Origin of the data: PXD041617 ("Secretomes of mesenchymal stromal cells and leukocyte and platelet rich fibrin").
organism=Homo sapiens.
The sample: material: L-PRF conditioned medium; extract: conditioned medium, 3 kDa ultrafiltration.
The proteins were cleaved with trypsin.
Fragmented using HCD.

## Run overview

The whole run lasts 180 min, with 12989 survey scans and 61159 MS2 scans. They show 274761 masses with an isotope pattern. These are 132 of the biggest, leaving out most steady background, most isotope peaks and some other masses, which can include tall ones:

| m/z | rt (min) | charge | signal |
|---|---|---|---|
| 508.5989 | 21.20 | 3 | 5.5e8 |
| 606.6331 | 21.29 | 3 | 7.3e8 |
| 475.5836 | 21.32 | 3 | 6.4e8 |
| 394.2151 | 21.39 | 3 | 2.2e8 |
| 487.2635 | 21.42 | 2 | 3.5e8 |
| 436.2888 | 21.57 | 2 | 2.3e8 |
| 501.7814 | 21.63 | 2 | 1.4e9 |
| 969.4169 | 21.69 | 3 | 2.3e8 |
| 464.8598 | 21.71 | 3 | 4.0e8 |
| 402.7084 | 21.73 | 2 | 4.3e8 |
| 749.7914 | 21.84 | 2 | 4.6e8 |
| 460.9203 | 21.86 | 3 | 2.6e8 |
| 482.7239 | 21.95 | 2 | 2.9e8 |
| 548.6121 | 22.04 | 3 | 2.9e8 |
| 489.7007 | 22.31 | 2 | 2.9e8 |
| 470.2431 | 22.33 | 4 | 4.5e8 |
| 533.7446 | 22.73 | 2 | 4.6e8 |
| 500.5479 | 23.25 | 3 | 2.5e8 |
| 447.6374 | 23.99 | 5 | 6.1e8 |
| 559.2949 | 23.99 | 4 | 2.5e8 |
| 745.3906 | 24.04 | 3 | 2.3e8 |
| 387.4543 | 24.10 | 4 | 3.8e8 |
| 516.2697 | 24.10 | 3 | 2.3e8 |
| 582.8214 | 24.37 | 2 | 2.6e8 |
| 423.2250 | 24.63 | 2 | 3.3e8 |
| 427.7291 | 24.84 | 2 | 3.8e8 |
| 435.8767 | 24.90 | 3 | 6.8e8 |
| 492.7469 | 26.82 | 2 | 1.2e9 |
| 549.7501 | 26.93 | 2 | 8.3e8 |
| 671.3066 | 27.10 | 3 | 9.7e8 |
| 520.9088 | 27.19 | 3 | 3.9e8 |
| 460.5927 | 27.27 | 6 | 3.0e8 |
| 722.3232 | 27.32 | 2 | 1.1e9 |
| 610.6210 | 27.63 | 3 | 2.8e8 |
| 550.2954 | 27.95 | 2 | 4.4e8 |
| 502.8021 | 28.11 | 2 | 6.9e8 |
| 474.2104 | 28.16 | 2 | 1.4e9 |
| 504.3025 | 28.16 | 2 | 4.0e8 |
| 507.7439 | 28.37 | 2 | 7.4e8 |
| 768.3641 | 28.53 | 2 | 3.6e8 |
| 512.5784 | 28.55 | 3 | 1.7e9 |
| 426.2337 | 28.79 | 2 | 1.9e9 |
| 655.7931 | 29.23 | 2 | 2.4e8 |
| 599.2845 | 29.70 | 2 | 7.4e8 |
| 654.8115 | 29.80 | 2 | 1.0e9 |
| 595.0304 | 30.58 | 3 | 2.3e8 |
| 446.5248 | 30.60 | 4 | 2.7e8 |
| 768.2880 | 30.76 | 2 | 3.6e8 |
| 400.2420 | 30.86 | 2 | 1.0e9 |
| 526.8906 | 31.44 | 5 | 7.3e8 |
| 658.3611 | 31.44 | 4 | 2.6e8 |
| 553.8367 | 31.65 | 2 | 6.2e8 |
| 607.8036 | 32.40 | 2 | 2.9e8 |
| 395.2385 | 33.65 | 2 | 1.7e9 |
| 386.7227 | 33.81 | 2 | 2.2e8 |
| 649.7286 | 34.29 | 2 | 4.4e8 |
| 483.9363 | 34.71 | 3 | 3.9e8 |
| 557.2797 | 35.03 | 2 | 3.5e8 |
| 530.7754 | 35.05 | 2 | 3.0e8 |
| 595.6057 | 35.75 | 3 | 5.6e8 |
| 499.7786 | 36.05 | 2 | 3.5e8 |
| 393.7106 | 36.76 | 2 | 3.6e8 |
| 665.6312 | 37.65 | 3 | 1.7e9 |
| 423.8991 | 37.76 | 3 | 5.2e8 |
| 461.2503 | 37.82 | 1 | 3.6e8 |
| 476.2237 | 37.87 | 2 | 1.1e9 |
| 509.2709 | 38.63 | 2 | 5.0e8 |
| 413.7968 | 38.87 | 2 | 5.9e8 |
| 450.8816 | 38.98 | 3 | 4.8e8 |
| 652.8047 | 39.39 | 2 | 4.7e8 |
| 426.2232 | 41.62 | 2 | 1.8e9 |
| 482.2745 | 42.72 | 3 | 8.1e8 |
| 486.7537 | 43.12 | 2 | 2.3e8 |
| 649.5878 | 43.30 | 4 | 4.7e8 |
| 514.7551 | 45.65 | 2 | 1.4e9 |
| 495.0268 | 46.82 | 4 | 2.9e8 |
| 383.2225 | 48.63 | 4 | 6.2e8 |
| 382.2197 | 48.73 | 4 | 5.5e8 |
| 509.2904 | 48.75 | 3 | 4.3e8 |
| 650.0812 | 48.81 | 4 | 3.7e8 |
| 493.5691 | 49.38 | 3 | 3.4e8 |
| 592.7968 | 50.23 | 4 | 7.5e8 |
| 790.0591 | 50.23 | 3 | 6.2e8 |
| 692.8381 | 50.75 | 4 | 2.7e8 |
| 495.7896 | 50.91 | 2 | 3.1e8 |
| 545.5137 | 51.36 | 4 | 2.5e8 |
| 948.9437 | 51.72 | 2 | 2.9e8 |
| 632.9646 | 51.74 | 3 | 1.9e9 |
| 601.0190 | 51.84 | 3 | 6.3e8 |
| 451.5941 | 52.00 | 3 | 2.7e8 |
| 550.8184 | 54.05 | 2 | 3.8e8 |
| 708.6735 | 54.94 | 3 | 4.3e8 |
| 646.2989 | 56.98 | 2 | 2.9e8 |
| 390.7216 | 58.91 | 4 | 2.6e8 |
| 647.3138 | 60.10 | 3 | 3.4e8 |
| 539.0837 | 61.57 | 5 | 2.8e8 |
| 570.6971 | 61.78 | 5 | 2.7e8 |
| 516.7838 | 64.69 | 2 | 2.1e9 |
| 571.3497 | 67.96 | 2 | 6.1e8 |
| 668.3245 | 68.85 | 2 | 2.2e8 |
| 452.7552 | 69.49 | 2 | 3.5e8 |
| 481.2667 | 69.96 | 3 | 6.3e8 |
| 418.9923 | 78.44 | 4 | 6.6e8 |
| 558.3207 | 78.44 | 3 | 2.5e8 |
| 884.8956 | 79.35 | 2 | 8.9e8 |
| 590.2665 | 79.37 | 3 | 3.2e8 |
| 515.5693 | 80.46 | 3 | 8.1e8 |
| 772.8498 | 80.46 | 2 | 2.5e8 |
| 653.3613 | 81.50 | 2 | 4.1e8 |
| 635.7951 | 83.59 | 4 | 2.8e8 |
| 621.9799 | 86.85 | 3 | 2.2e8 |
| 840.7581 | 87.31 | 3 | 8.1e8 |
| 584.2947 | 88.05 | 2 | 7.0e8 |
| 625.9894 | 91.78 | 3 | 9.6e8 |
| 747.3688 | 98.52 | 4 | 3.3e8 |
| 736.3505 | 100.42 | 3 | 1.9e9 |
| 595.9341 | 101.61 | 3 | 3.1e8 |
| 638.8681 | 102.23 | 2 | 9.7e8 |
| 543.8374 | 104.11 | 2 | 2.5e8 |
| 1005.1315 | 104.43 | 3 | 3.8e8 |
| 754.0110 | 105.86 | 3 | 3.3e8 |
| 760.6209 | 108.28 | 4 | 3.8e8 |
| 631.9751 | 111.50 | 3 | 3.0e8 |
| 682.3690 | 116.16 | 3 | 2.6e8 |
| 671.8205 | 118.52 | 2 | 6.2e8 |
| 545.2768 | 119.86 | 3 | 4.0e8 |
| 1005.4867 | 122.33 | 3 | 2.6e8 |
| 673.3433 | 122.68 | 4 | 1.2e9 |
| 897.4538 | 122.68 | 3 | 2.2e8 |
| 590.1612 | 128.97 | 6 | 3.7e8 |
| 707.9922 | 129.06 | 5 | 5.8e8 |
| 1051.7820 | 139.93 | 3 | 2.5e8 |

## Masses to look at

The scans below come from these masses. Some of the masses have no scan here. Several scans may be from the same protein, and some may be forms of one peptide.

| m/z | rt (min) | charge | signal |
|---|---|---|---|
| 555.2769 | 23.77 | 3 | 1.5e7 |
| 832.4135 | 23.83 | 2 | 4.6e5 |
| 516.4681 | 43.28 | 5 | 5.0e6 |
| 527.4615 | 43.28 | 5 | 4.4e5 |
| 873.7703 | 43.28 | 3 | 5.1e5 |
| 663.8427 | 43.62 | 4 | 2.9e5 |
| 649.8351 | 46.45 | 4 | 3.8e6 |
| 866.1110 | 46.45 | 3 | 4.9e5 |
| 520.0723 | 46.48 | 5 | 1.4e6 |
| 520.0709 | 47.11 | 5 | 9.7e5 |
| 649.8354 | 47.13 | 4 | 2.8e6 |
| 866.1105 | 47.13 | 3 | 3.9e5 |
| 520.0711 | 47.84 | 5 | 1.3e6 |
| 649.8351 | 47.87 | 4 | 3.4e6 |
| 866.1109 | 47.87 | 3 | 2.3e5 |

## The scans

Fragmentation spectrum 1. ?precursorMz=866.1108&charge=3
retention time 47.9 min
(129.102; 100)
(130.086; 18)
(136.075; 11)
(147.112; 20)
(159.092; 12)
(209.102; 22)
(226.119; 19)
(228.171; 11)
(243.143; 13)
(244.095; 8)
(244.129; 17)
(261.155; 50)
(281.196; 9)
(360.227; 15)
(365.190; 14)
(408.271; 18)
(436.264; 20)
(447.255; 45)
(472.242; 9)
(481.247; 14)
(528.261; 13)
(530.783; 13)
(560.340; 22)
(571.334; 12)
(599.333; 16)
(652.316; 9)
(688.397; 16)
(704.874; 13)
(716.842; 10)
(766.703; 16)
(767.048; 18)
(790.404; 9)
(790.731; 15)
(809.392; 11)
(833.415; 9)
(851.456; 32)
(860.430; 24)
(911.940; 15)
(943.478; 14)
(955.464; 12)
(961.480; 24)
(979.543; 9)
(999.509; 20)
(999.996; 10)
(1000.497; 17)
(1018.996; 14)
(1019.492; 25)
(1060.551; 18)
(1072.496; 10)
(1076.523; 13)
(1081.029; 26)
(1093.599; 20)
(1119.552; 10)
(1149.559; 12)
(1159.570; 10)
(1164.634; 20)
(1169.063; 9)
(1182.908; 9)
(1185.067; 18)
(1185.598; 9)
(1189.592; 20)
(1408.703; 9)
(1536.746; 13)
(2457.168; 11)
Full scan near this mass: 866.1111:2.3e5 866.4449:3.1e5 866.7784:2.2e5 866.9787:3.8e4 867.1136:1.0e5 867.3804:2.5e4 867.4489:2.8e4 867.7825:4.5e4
Matches:
1) VKAHYGGFTVQN(deam)EANKYQISVNK [85%]
2) VKAHYGGFTVQ(deam)NEANKYQISVNK [10%]
The fragments leave the site open.
Fragment matches, taking the likeliest candidate: 129.102 -> y1-H2O, 130.086 -> y1-NH3, 136.075 -> immonium Y, 147.112 -> y1, 209.102 -> internal-AH, 228.171 -> b2, 243.143 -> y2-H2O, 244.129 -> y2-NH3, 261.155 -> y2, 281.196 -> b3-H2O, 360.227 -> y3, 408.271 -> a4, 436.264 -> b4, 447.255 -> y4, 472.242 -> b9-H2O^2+, 481.247 -> b9^2+, 530.783 -> b10^2+, 560.340 -> y5, 571.334 -> a5, 599.333 -> b5, 652.316 -> b12^2+, 688.397 -> y6, 716.842 -> b13^2+, 766.703 -> y20^3+, 809.392 -> b15^2+, 851.456 -> y7, 860.430 -> b8, 943.478 -> b9-H2O, 961.480 -> b9, 979.543 -> y8, 999.509 -> y18^2+, 1018.996 -> b18^2+, 1019.492 -> b18^2+ M+1, 1060.551 -> b10, 1081.029 -> y19^2+, 1093.599 -> y9, 1149.559 -> y20^2+, 1159.570 -> b21-H2O^2+, 1164.634 -> y10, 1185.067 -> y21^2+, 1408.703 -> y12, 1536.746 -> y13

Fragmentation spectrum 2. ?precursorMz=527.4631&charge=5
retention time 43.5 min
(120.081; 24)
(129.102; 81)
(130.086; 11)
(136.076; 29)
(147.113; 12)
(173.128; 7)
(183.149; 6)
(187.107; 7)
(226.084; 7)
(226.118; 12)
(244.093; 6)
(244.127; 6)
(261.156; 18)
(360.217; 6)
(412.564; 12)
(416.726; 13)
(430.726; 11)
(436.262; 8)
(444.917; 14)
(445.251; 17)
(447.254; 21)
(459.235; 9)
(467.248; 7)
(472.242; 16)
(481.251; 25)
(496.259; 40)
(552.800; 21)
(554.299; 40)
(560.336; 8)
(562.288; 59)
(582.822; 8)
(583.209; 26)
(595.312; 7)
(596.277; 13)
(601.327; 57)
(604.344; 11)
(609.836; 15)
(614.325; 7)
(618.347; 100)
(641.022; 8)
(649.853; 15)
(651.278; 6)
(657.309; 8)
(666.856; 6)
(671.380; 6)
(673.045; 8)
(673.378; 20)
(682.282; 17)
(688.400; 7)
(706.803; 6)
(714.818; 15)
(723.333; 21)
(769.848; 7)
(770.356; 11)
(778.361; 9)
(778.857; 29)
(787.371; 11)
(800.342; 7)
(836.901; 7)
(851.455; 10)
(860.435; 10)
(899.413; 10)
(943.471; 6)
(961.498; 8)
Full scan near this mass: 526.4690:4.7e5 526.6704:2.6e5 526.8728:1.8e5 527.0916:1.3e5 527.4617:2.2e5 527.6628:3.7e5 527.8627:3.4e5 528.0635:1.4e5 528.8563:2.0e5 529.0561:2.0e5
Against scan 1, this peptide measures about 36.97 Da heavier. The peaks in common include scan 1's b9^2+, y1, y2, y3, y4, y5, y6 and y7.
Matches:
1) VKAHYGGFTVQNEANKYQISVNK, carrying a calcium ion in place of two protons (+37.947 Da) at an undetermined site [90%]
Fragment matches: 120.081 -> immonium F, 129.102 -> y1-H2O, 130.086 -> y1-NH3, 136.076 -> immonium Y, 147.113 -> y1, 244.127 -> y2-NH3, 261.156 -> y2, 360.217 -> y3, 430.726 -> b8^2+, 436.262 -> b4, 447.254 -> y4, 472.242 -> b9-H2O^2+, 481.251 -> b9^2+, 560.336 -> y5, 582.822 -> y10^2+, 657.309 -> y11-H2O^2+, 671.380 -> y6-NH3, 688.400 -> y6, 714.818 -> y12-NH3^2+, 723.333 -> y12^2+, 778.361 -> y13-H2O^2+, 778.857 -> y13-NH3^2+, 787.371 -> y13^2+, 836.901 -> y14^2+, 851.455 -> y7, 860.435 -> b8, 943.471 -> b9-H2O, 961.498 -> b9

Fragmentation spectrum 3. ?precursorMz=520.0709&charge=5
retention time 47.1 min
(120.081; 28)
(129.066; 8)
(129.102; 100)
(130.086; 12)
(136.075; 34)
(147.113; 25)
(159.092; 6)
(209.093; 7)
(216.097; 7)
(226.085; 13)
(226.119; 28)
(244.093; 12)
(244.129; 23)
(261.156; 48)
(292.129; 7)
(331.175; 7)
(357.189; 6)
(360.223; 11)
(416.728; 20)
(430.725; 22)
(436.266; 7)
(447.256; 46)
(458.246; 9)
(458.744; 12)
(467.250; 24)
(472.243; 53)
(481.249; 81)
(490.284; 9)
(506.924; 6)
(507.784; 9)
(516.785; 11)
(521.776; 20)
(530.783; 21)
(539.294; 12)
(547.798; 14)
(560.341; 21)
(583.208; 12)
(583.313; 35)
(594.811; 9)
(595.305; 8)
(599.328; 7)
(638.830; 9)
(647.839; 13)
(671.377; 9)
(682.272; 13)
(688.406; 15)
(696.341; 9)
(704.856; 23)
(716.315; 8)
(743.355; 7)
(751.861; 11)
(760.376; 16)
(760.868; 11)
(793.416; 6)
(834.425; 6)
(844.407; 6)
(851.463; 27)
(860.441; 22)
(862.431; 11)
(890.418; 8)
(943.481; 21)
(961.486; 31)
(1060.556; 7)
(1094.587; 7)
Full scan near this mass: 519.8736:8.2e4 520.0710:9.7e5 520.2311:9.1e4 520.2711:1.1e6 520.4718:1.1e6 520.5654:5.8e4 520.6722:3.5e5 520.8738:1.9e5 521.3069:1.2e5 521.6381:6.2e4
Same neutral mass as scan 1, in a different charge state. A modification may sit on another residue here, which would move the fragments between the two sites. Shared peaks include that scan's b10^2+, y1, y2, y3, y4, y5, y6 and y7.
Matches:
1) VKAHYGGFTVQNEAN(deam)KYQISVNK [99%]
Fragment matches: 120.081 -> immonium F, 129.102 -> y1-H2O, 130.086 -> y1-NH3, 136.075 -> immonium Y, 147.113 -> y1, 216.097 -> internal-NE-CO, 226.085 -> internal-NE-H2O, 244.093 -> internal-NE, 244.129 -> y2-NH3, 261.156 -> y2, 292.129 -> internal-YQ, 357.189 -> b7^2+, 360.223 -> y3, 430.725 -> b8^2+, 436.266 -> b4, 447.256 -> y4, 472.243 -> b9-H2O^2+, 481.249 -> b9^2+, 490.284 -> y8^2+, 521.776 -> b10-H2O^2+, 530.783 -> b10^2+, 547.798 -> y9^2+, 560.341 -> y5, 583.313 -> y10^2+, 594.811 -> b11^2+, 599.328 -> b5, 638.830 -> y11-H2O^2+, 647.839 -> y11^2+, 671.377 -> y6-NH3, 688.406 -> y6, 696.341 -> b7-NH3, 704.856 -> y12^2+, 743.355 -> b14-NH3^2+, 760.376 -> y13-NH3^2+, 851.463 -> y7, 860.441 -> b8, 943.481 -> b9-H2O, 961.486 -> b9, 1060.556 -> b10, 1094.587 -> y9

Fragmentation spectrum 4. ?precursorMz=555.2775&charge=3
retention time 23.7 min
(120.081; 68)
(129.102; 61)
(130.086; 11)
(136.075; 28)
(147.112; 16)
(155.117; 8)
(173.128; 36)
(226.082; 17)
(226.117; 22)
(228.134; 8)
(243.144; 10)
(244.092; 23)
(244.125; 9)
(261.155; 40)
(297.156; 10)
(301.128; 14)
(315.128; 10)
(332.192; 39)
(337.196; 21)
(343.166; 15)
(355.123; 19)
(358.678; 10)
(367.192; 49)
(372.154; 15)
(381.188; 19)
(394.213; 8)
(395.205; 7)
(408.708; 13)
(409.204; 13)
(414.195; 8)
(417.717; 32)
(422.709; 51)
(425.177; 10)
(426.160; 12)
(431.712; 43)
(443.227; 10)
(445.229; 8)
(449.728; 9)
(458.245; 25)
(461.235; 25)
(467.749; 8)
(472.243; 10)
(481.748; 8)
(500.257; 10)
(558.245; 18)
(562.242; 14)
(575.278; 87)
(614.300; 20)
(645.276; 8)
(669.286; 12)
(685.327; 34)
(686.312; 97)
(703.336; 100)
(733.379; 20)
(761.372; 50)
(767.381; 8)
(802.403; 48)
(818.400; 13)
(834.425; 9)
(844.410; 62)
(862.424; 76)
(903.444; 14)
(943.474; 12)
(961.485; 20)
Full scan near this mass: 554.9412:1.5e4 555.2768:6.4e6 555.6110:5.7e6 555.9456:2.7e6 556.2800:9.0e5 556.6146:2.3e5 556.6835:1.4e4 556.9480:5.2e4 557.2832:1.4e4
Matches:
1) KAHYGGFTVQNEANK [99%]
Fragment matches: 120.081 -> immonium F, 129.102 -> y1-H2O, 130.086 -> y1-NH3, 136.075 -> immonium Y, 147.112 -> y1, 226.082 -> internal-NE-H2O, 228.134 -> internal-VQ, 243.144 -> y2-H2O, 244.092 -> internal-NE, 244.125 -> y2-NH3, 261.155 -> y2, 301.128 -> internal-HY, 315.128 -> internal-NEA, 332.192 -> y3, 337.196 -> b3, 343.166 -> y6-H2O^2+, 381.188 -> b7^2+, 422.709 -> b8-H2O^2+, 431.712 -> b8^2+, 443.227 -> y4-H2O, 461.235 -> y4, 472.243 -> b9-H2O^2+, 500.257 -> b4, 558.245 -> y5-NH3, 575.278 -> y5, 614.300 -> b6, 685.327 -> y6-H2O, 686.312 -> y6-NH3, 703.336 -> y6, 733.379 -> a7, 761.372 -> b7, 802.403 -> y7, 834.425 -> a8, 844.410 -> b8-H2O, 862.424 -> b8, 903.444 -> y8, 943.474 -> b9-H2O, 961.485 -> b9

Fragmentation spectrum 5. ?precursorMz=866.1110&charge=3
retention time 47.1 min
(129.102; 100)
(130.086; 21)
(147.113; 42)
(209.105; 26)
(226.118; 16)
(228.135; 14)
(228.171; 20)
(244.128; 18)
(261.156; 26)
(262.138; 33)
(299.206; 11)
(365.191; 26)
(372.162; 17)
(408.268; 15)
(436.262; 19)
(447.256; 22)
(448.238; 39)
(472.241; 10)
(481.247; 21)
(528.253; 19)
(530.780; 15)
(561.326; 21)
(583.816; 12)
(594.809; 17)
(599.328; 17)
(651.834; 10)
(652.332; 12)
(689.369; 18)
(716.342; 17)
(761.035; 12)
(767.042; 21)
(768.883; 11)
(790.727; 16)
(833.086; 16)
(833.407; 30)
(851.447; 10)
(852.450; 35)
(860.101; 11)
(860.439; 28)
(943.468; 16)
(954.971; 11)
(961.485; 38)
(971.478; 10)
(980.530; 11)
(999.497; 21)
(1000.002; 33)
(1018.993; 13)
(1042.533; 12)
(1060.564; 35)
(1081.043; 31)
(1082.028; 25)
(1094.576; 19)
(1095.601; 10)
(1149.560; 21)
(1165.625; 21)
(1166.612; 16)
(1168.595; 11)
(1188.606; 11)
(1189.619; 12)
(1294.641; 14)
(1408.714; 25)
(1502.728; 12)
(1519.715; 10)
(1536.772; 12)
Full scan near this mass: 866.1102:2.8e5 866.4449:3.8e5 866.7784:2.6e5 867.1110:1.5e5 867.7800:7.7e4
Same precursor as scan 1. A modification may sit on another residue here, which would move the fragments between the two sites. The peaks in common include that scan's b10, b10^2+, y1, y12, y13, y18^2+, y19^2+ and y20^2+.
Matches:
1) VKAHYGGFTVQNEANKYQISVN(deam)K [85%]
2) VKAHYGGFTVQNEANKYQ(deam)ISVNK [10%]
The fragments leave the site open.
Fragment matches, taking the likeliest candidate: 129.102 -> y1-H2O, 130.086 -> y1-NH3, 147.113 -> y1, 228.135 -> internal-VQ, 228.171 -> b2, 244.128 -> y2-H2O, 262.138 -> y2, 299.206 -> b3, 372.162 -> internal-AHY, 408.268 -> a4, 436.262 -> b4, 448.238 -> y4, 472.241 -> b9-H2O^2+, 481.247 -> b9^2+, 530.780 -> b10^2+, 561.326 -> y5, 594.809 -> b11^2+, 599.328 -> b5, 651.834 -> b12^2+, 652.332 -> b12^2+ M+1, 716.342 -> b13^2+, 768.883 -> y13^2+, 833.086 -> y22^3+, 852.450 -> y7, 860.101 -> p-H2O^3+, 860.439 -> b8, 943.468 -> b9-H2O, 961.485 -> b9, 980.530 -> y8, 999.497 -> y18^2+, 1000.002 -> y18^2+ M+1, 1042.533 -> b10-H2O, 1060.564 -> b10, 1081.043 -> y19^2+, 1094.576 -> y9, 1149.560 -> y20^2+, 1165.625 -> y10, 1188.606 -> b11, 1189.619 -> b11 M+1, 1294.641 -> y11, 1408.714 -> y12, 1502.728 -> b14, 1519.715 -> y13-NH3, 1536.772 -> y13

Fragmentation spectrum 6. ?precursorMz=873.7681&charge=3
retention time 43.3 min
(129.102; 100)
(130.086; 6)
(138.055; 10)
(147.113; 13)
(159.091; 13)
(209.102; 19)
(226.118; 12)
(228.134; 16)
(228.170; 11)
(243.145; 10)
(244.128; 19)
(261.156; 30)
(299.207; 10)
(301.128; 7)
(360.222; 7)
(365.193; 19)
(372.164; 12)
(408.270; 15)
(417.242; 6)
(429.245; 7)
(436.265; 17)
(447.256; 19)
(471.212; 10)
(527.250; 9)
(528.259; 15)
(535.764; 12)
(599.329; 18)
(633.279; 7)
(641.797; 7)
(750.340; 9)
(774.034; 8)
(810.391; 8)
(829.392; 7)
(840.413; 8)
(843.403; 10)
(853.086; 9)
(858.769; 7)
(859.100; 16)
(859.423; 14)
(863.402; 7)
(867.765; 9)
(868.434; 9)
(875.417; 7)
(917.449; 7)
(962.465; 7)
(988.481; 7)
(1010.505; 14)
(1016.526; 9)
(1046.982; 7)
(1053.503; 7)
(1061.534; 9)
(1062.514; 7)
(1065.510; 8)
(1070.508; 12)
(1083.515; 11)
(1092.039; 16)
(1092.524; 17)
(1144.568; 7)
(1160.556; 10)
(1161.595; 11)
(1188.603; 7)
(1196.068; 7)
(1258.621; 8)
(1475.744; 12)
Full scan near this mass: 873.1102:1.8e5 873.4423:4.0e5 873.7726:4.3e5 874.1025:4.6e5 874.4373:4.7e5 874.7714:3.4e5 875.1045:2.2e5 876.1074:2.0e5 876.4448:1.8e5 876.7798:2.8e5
Matches:
1) VKAHYGGFTVQNEANKYQISVNK plus an aluminium ion in place of three protons (+23.958 Da), site not determined [40%]
2) something unlisted [60%]
Fragment matches: 129.102 -> y1-H2O, 130.086 -> y1-NH3, 147.113 -> y1, 228.170 -> b2, 243.145 -> y2-H2O, 244.128 -> y2-NH3, 261.156 -> y2, 299.207 -> b3, 360.222 -> y3, 372.164 -> internal-AHY, 408.270 -> a4, 429.245 -> y4-H2O, 436.265 -> b4, 447.256 -> y4, 599.329 -> b5, 843.403 -> b8-NH3, 867.765 -> p-H2O^3+, 1083.515 -> y19-H2O^2+, 1092.524 -> y19^2+, 1188.603 -> b11

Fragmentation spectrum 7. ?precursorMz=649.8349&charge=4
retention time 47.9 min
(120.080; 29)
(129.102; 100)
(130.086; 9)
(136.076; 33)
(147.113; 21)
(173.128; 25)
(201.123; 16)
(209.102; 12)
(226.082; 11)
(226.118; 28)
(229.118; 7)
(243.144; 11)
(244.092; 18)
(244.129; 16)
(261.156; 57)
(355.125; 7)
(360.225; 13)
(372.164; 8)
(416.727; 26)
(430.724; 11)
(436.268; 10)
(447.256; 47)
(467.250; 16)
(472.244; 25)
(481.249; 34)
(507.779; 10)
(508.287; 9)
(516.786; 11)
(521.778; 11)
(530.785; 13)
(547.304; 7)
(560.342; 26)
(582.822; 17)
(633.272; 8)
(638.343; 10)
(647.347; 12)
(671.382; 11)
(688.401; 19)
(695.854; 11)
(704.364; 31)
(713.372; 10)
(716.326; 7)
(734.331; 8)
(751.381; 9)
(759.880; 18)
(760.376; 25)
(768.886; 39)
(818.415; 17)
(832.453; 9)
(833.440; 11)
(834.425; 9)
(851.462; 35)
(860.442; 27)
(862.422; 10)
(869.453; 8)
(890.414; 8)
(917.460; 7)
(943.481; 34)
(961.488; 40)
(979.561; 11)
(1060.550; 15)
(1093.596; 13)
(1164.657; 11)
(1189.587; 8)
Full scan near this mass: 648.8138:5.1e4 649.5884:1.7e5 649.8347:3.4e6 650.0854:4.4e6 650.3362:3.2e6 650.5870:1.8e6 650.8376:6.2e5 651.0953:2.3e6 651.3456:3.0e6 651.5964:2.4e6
Same neutral mass as scan 1, at another charge and at about the same time. A modification may sit on another residue here, which would move the fragments between the two sites. Shared peaks include that scan's y2, y3, y4, y5, y6, y7, y8 and y9.
Matches:
1) VKAHYGGFTVQ(deam)NEANKYQISVNK [85%]
2) VKAHYGGFTVQN(deam)EANKYQISVNK [10%]
The fragments leave the site open.
Fragment matches, taking the likeliest candidate: 120.080 -> immonium F, 129.102 -> y1-H2O, 130.086 -> y1-NH3, 136.076 -> immonium Y, 147.113 -> y1, 173.128 -> internal-TV-CO, 201.123 -> internal-TV, 209.102 -> internal-AH, 229.118 -> internal-VQ(deam), 243.144 -> y2-H2O, 244.092 -> internal-Q(deam)N, 244.129 -> y2-NH3, 261.156 -> y2, 360.225 -> y3, 372.164 -> internal-AHY, 430.724 -> b8^2+, 436.268 -> b4, 447.256 -> y4, 472.244 -> b9-H2O^2+, 481.249 -> b9^2+, 521.778 -> b10-H2O^2+, 530.785 -> b10^2+, 547.304 -> y9^2+, 560.342 -> y5, 582.822 -> y10^2+, 638.343 -> b6-H2O, 647.347 -> y11^2+, 688.401 -> y6, 695.854 -> y12-NH3^2+, 704.364 -> y12^2+, 713.372 -> b7, 759.880 -> y13-H2O^2+, 760.376 -> y13-NH3^2+, 768.886 -> y13^2+, 818.415 -> y14^2+, 833.440 -> y7-H2O, 834.425 -> y7-NH3, 851.462 -> y7, 860.442 -> b8, 943.481 -> b9-H2O, 961.488 -> b9, 979.561 -> y8, 1060.550 -> b10, 1093.596 -> y9, 1189.587 -> b11

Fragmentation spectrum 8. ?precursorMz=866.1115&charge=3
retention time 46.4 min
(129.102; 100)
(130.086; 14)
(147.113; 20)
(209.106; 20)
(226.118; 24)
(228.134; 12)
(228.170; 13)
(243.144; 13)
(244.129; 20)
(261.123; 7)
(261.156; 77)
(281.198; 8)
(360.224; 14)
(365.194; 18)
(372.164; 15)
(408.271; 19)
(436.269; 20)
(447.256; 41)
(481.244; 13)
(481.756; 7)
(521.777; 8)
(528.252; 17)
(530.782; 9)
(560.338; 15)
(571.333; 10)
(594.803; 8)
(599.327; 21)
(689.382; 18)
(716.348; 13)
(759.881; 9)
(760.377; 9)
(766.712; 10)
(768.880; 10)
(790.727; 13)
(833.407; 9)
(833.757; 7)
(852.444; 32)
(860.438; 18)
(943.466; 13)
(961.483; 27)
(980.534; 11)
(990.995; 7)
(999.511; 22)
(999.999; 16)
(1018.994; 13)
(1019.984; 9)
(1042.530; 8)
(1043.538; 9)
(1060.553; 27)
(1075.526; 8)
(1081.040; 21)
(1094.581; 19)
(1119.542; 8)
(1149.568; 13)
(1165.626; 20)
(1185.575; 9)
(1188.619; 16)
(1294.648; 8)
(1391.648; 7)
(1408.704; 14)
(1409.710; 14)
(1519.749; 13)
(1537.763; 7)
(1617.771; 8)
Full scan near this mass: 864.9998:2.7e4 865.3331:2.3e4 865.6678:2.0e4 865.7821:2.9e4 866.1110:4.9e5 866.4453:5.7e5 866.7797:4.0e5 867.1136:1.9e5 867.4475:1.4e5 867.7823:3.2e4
The same precursor as scan 5. A modification may sit on another residue here, which would move the fragments between the two sites. Shared peaks include that scan's y9, y10, y11, y12, y13^2+, y18^2+, y19^2+ and y20^2+.
Matches:
1) VKAHYGGFTVQNEANKYQ(deam)ISVNK [99%]
Fragment matches: 129.102 -> y1-H2O, 130.086 -> y1-NH3, 147.113 -> y1, 228.134 -> internal-VQ, 228.170 -> b2, 243.144 -> y2-H2O, 244.129 -> y2-NH3, 261.156 -> y2, 281.198 -> b3-H2O, 360.224 -> y3, 372.164 -> internal-AHY, 408.271 -> a4, 436.269 -> b4, 447.256 -> y4, 481.244 -> b9^2+, 521.777 -> b10-H2O^2+, 530.782 -> b10^2+, 560.338 -> y5, 571.333 -> a5, 594.803 -> b11^2+, 599.327 -> b5, 689.382 -> y6, 716.348 -> b13^2+, 759.881 -> y13-H2O^2+, 760.377 -> y13-NH3^2+, 766.712 -> y20^3+, 768.880 -> y13^2+, 852.444 -> y7, 860.438 -> b8, 943.466 -> b9-H2O, 961.483 -> b9, 980.534 -> y8, 990.995 -> y18-NH3^2+, 999.511 -> y18^2+, 1018.994 -> b18^2+, 1042.530 -> b10-H2O, 1043.538 -> b10-NH3, 1060.553 -> b10, 1075.526 -> b19^2+, 1081.040 -> y19^2+, 1094.581 -> y9, 1149.568 -> y20^2+, 1165.626 -> y10, 1188.619 -> b11, 1294.648 -> y11, 1408.704 -> y12, 1409.710 -> y12 M+1, 1519.749 -> y13-NH3

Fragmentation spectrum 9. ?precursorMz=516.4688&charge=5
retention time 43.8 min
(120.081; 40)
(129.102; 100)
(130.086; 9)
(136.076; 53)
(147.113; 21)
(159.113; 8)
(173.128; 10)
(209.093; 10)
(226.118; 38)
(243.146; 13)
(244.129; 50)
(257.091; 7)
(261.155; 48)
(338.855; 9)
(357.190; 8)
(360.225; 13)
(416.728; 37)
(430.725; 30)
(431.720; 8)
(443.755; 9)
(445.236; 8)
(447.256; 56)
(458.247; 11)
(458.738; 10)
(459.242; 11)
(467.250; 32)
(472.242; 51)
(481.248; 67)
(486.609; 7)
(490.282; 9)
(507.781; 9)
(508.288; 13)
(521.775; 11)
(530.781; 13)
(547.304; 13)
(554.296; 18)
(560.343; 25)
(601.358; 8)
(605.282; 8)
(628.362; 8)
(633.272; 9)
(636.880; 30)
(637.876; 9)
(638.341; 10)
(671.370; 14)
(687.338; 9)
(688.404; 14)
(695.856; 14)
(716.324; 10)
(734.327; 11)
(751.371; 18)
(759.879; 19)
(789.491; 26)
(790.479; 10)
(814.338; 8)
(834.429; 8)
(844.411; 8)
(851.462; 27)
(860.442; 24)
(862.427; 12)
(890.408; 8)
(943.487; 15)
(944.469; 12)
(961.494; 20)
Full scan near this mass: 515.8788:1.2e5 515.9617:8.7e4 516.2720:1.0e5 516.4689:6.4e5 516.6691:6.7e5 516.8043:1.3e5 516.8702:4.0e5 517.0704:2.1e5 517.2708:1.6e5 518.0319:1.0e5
Against scan 7, the neutral mass is about 18.00 Da lighter. Recurring here: that scan's y1, y2, y3, y4, y5, y6, y7 and y9^2+. Moved by the same mass, divided by the ion's charge: scan 7's y13^2+ to 759.879.
Matches:
1) VKAHYGGFTVQN(-nh3)EANKYQISVNK [60%]
2) VKAHYGGFTVQNEAN(-nh3)KYQISVNK [10%]
3) something unlisted [30%]
The fragments leave the site open.
Fragment matches, taking the likeliest candidate: 120.081 -> immonium F, 129.102 -> y1-H2O, 130.086 -> y1-NH3, 136.076 -> immonium Y, 147.113 -> y1, 243.146 -> y2-H2O, 244.129 -> y2-NH3, 261.155 -> y2, 357.190 -> b7^2+, 360.225 -> y3, 430.725 -> b8^2+, 447.256 -> y4, 472.242 -> b9-H2O^2+, 481.248 -> b9^2+, 490.282 -> y8^2+, 521.775 -> b10-H2O^2+, 530.781 -> b10^2+, 547.304 -> y9^2+, 560.343 -> y5, 638.341 -> b6-H2O, 671.370 -> y6-NH3, 687.338 -> y12-NH3^2+, 688.404 -> y6, 695.856 -> y12^2+, 751.371 -> y13-NH3^2+, 759.879 -> y13^2+, 834.429 -> y7-NH3, 851.462 -> y7, 860.442 -> b8, 943.487 -> b9-H2O, 944.469 -> b9-NH3, 961.494 -> b9

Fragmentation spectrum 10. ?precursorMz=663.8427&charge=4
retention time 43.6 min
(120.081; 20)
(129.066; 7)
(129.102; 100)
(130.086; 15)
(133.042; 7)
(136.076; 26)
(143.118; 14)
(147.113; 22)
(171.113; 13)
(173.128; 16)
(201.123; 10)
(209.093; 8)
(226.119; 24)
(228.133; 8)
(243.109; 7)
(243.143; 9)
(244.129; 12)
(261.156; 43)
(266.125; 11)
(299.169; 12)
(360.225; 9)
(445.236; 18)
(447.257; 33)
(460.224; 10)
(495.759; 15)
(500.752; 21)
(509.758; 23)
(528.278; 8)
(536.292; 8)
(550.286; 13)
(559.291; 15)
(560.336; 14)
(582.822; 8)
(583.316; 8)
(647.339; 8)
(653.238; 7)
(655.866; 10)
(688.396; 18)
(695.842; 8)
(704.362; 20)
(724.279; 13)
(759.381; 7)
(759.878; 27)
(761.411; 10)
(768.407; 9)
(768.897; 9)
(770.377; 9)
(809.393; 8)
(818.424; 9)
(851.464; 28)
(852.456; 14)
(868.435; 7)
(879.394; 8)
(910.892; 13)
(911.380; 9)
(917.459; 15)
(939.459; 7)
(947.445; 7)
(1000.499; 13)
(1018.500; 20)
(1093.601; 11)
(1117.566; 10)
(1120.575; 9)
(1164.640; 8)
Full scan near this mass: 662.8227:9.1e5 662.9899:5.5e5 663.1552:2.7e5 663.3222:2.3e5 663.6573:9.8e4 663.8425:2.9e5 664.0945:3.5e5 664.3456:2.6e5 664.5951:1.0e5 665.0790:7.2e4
Against scan 2, this peptide measures about 19.06 Da heavier. Recurring here: that scan's y1, y2, y3, y4, y5, y6, y7 and y10^2+.
Matches:
1) (cam)-VKAHYGGFTVQNEANKYQISVNK [60%]
2) VKAH(cam)YGGFTVQNEANKYQISVNK [10%]
3) something unlisted [30%]
The fragments leave the site open.
Fragment matches, taking the likeliest candidate: 120.081 -> immonium F, 129.102 -> a1, 130.086 -> y1-NH3, 136.076 -> immonium Y, 147.113 -> y1, 173.128 -> internal-TV-CO, 201.123 -> internal-TV, 228.133 -> internal-VQ, 243.109 -> internal-QN, 243.143 -> y2-H2O, 244.129 -> y2-NH3, 261.156 -> y2, 360.225 -> y3, 447.257 -> y4, 500.752 -> b9-H2O^2+, 509.758 -> b9^2+, 550.286 -> b10-H2O^2+, 559.291 -> b10^2+, 560.336 -> y5, 582.822 -> y10^2+, 647.339 -> y11^2+, 688.396 -> y6, 695.842 -> y12-NH3^2+, 704.362 -> y12^2+, 759.381 -> y13-H2O^2+, 759.878 -> y13-NH3^2+, 768.407 -> y13^2+, 851.464 -> y7, 868.435 -> y15^2+, 917.459 -> b8, 1000.499 -> b9-H2O, 1018.500 -> b9, 1093.601 -> y9, 1117.566 -> b10, 1164.640 -> y10

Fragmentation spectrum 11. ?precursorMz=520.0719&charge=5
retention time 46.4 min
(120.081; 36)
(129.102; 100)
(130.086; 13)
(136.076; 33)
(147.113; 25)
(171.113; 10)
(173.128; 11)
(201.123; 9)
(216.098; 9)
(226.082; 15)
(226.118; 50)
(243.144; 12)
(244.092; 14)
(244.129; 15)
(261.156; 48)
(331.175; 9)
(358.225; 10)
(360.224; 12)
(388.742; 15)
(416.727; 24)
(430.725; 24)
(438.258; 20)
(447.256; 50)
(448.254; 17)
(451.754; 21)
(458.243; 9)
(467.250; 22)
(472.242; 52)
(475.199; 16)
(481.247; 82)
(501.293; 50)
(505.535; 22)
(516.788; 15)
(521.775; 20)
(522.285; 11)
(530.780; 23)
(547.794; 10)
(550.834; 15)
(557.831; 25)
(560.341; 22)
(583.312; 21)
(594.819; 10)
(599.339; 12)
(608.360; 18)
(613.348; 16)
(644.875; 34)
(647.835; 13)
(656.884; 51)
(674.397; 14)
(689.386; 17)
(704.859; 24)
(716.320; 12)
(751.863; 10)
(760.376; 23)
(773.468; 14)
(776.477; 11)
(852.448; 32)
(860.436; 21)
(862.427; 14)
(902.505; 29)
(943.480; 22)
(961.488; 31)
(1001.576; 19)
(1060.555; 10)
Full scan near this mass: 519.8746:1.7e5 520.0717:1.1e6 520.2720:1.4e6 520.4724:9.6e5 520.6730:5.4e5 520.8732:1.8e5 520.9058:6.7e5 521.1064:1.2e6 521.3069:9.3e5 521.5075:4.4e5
Same precursor as scan 3. A modification may sit on another residue here, which would move the fragments between the two sites. Recurring here: scan 3's y2, y3, y4, y5, y9^2+, y10^2+, y11^2+ and y12^2+.
Matches:
1) VKAHYGGFTVQNEANKYQ(deam)ISVNK [98%]
Fragment matches: 120.081 -> immonium F, 129.102 -> y1-H2O, 130.086 -> y1-NH3, 136.076 -> immonium Y, 147.113 -> y1, 173.128 -> internal-TV-CO, 201.123 -> internal-TV, 216.098 -> internal-NE-CO, 226.082 -> internal-NE-H2O, 243.144 -> y2-H2O, 244.092 -> internal-NE, 244.129 -> y2-NH3, 261.156 -> y2, 360.224 -> y3, 430.725 -> b8^2+, 447.256 -> y4, 472.242 -> b9-H2O^2+, 481.247 -> b9^2+, 521.775 -> b10-H2O^2+, 530.780 -> b10^2+, 547.794 -> y9^2+, 560.341 -> y5, 583.312 -> y10^2+, 594.819 -> b11^2+, 647.835 -> y11^2+, 689.386 -> y6, 704.859 -> y12^2+, 751.863 -> b14^2+, 760.376 -> y13-NH3^2+, 852.448 -> y7, 860.436 -> b8, 943.480 -> b9-H2O, 961.488 -> b9, 1060.555 -> b10

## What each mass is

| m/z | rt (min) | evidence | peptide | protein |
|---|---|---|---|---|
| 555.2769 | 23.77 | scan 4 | KAHYGGFTVQNEANK | FGB |
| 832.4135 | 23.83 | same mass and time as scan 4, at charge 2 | KAHYGGFTVQNEANK | FGB |
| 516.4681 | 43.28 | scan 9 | VKAHYGGFTVQN(-nh3)EANKYQISVNK (uncertain) | FGB, if the peptide is right |
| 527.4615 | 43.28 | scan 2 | VKAHYGGFTVQNEANKYQISVNK with a calcium ion in place of two protons (+37.947 Da) (unlocalised) | FGB |
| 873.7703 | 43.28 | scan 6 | VKAHYGGFTVQNEANKYQISVNK + an aluminium ion in place of three protons (+23.958 Da) (site open) (only a guess) | FGB, if the peptide is right |
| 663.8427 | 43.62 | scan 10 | (cam)-VKAHYGGFTVQNEANKYQISVNK (uncertain) | FGB, if the peptide is right |
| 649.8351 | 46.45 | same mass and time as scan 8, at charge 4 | VKAHYGGFTVQNEANKYQ(deam)ISVNK | FGB |
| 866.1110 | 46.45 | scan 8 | VKAHYGGFTVQNEANKYQ(deam)ISVNK | FGB |
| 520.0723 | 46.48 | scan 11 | VKAHYGGFTVQNEANKYQ(deam)ISVNK | FGB |
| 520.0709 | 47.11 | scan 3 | VKAHYGGFTVQNEAN(deam)KYQISVNK | FGB |
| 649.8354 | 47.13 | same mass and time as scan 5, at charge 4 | VKAHYGGFTVQNEANKYQISVN(deam)K (site uncertain) | FGB |
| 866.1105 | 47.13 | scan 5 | VKAHYGGFTVQNEANKYQISVN(deam)K (site uncertain) | FGB |
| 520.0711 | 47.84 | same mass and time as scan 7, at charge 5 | VKAHYGGFTVQ(deam)NEANKYQISVNK (site uncertain) | FGB |
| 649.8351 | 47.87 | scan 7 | VKAHYGGFTVQ(deam)NEANKYQISVNK (site uncertain) | FGB |
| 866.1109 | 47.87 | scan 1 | VKAHYGGFTVQN(deam)EANKYQISVNK (site uncertain) | FGB |

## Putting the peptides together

- Scans 1, 2, 3, 4, 5, 7, 8 and 11: 2 peptides of Fibrinogen beta chain (FGB, P02675). These scans cover residues 352-374 of its 491 residues. Scans 6, 9 and 10 may belong here too.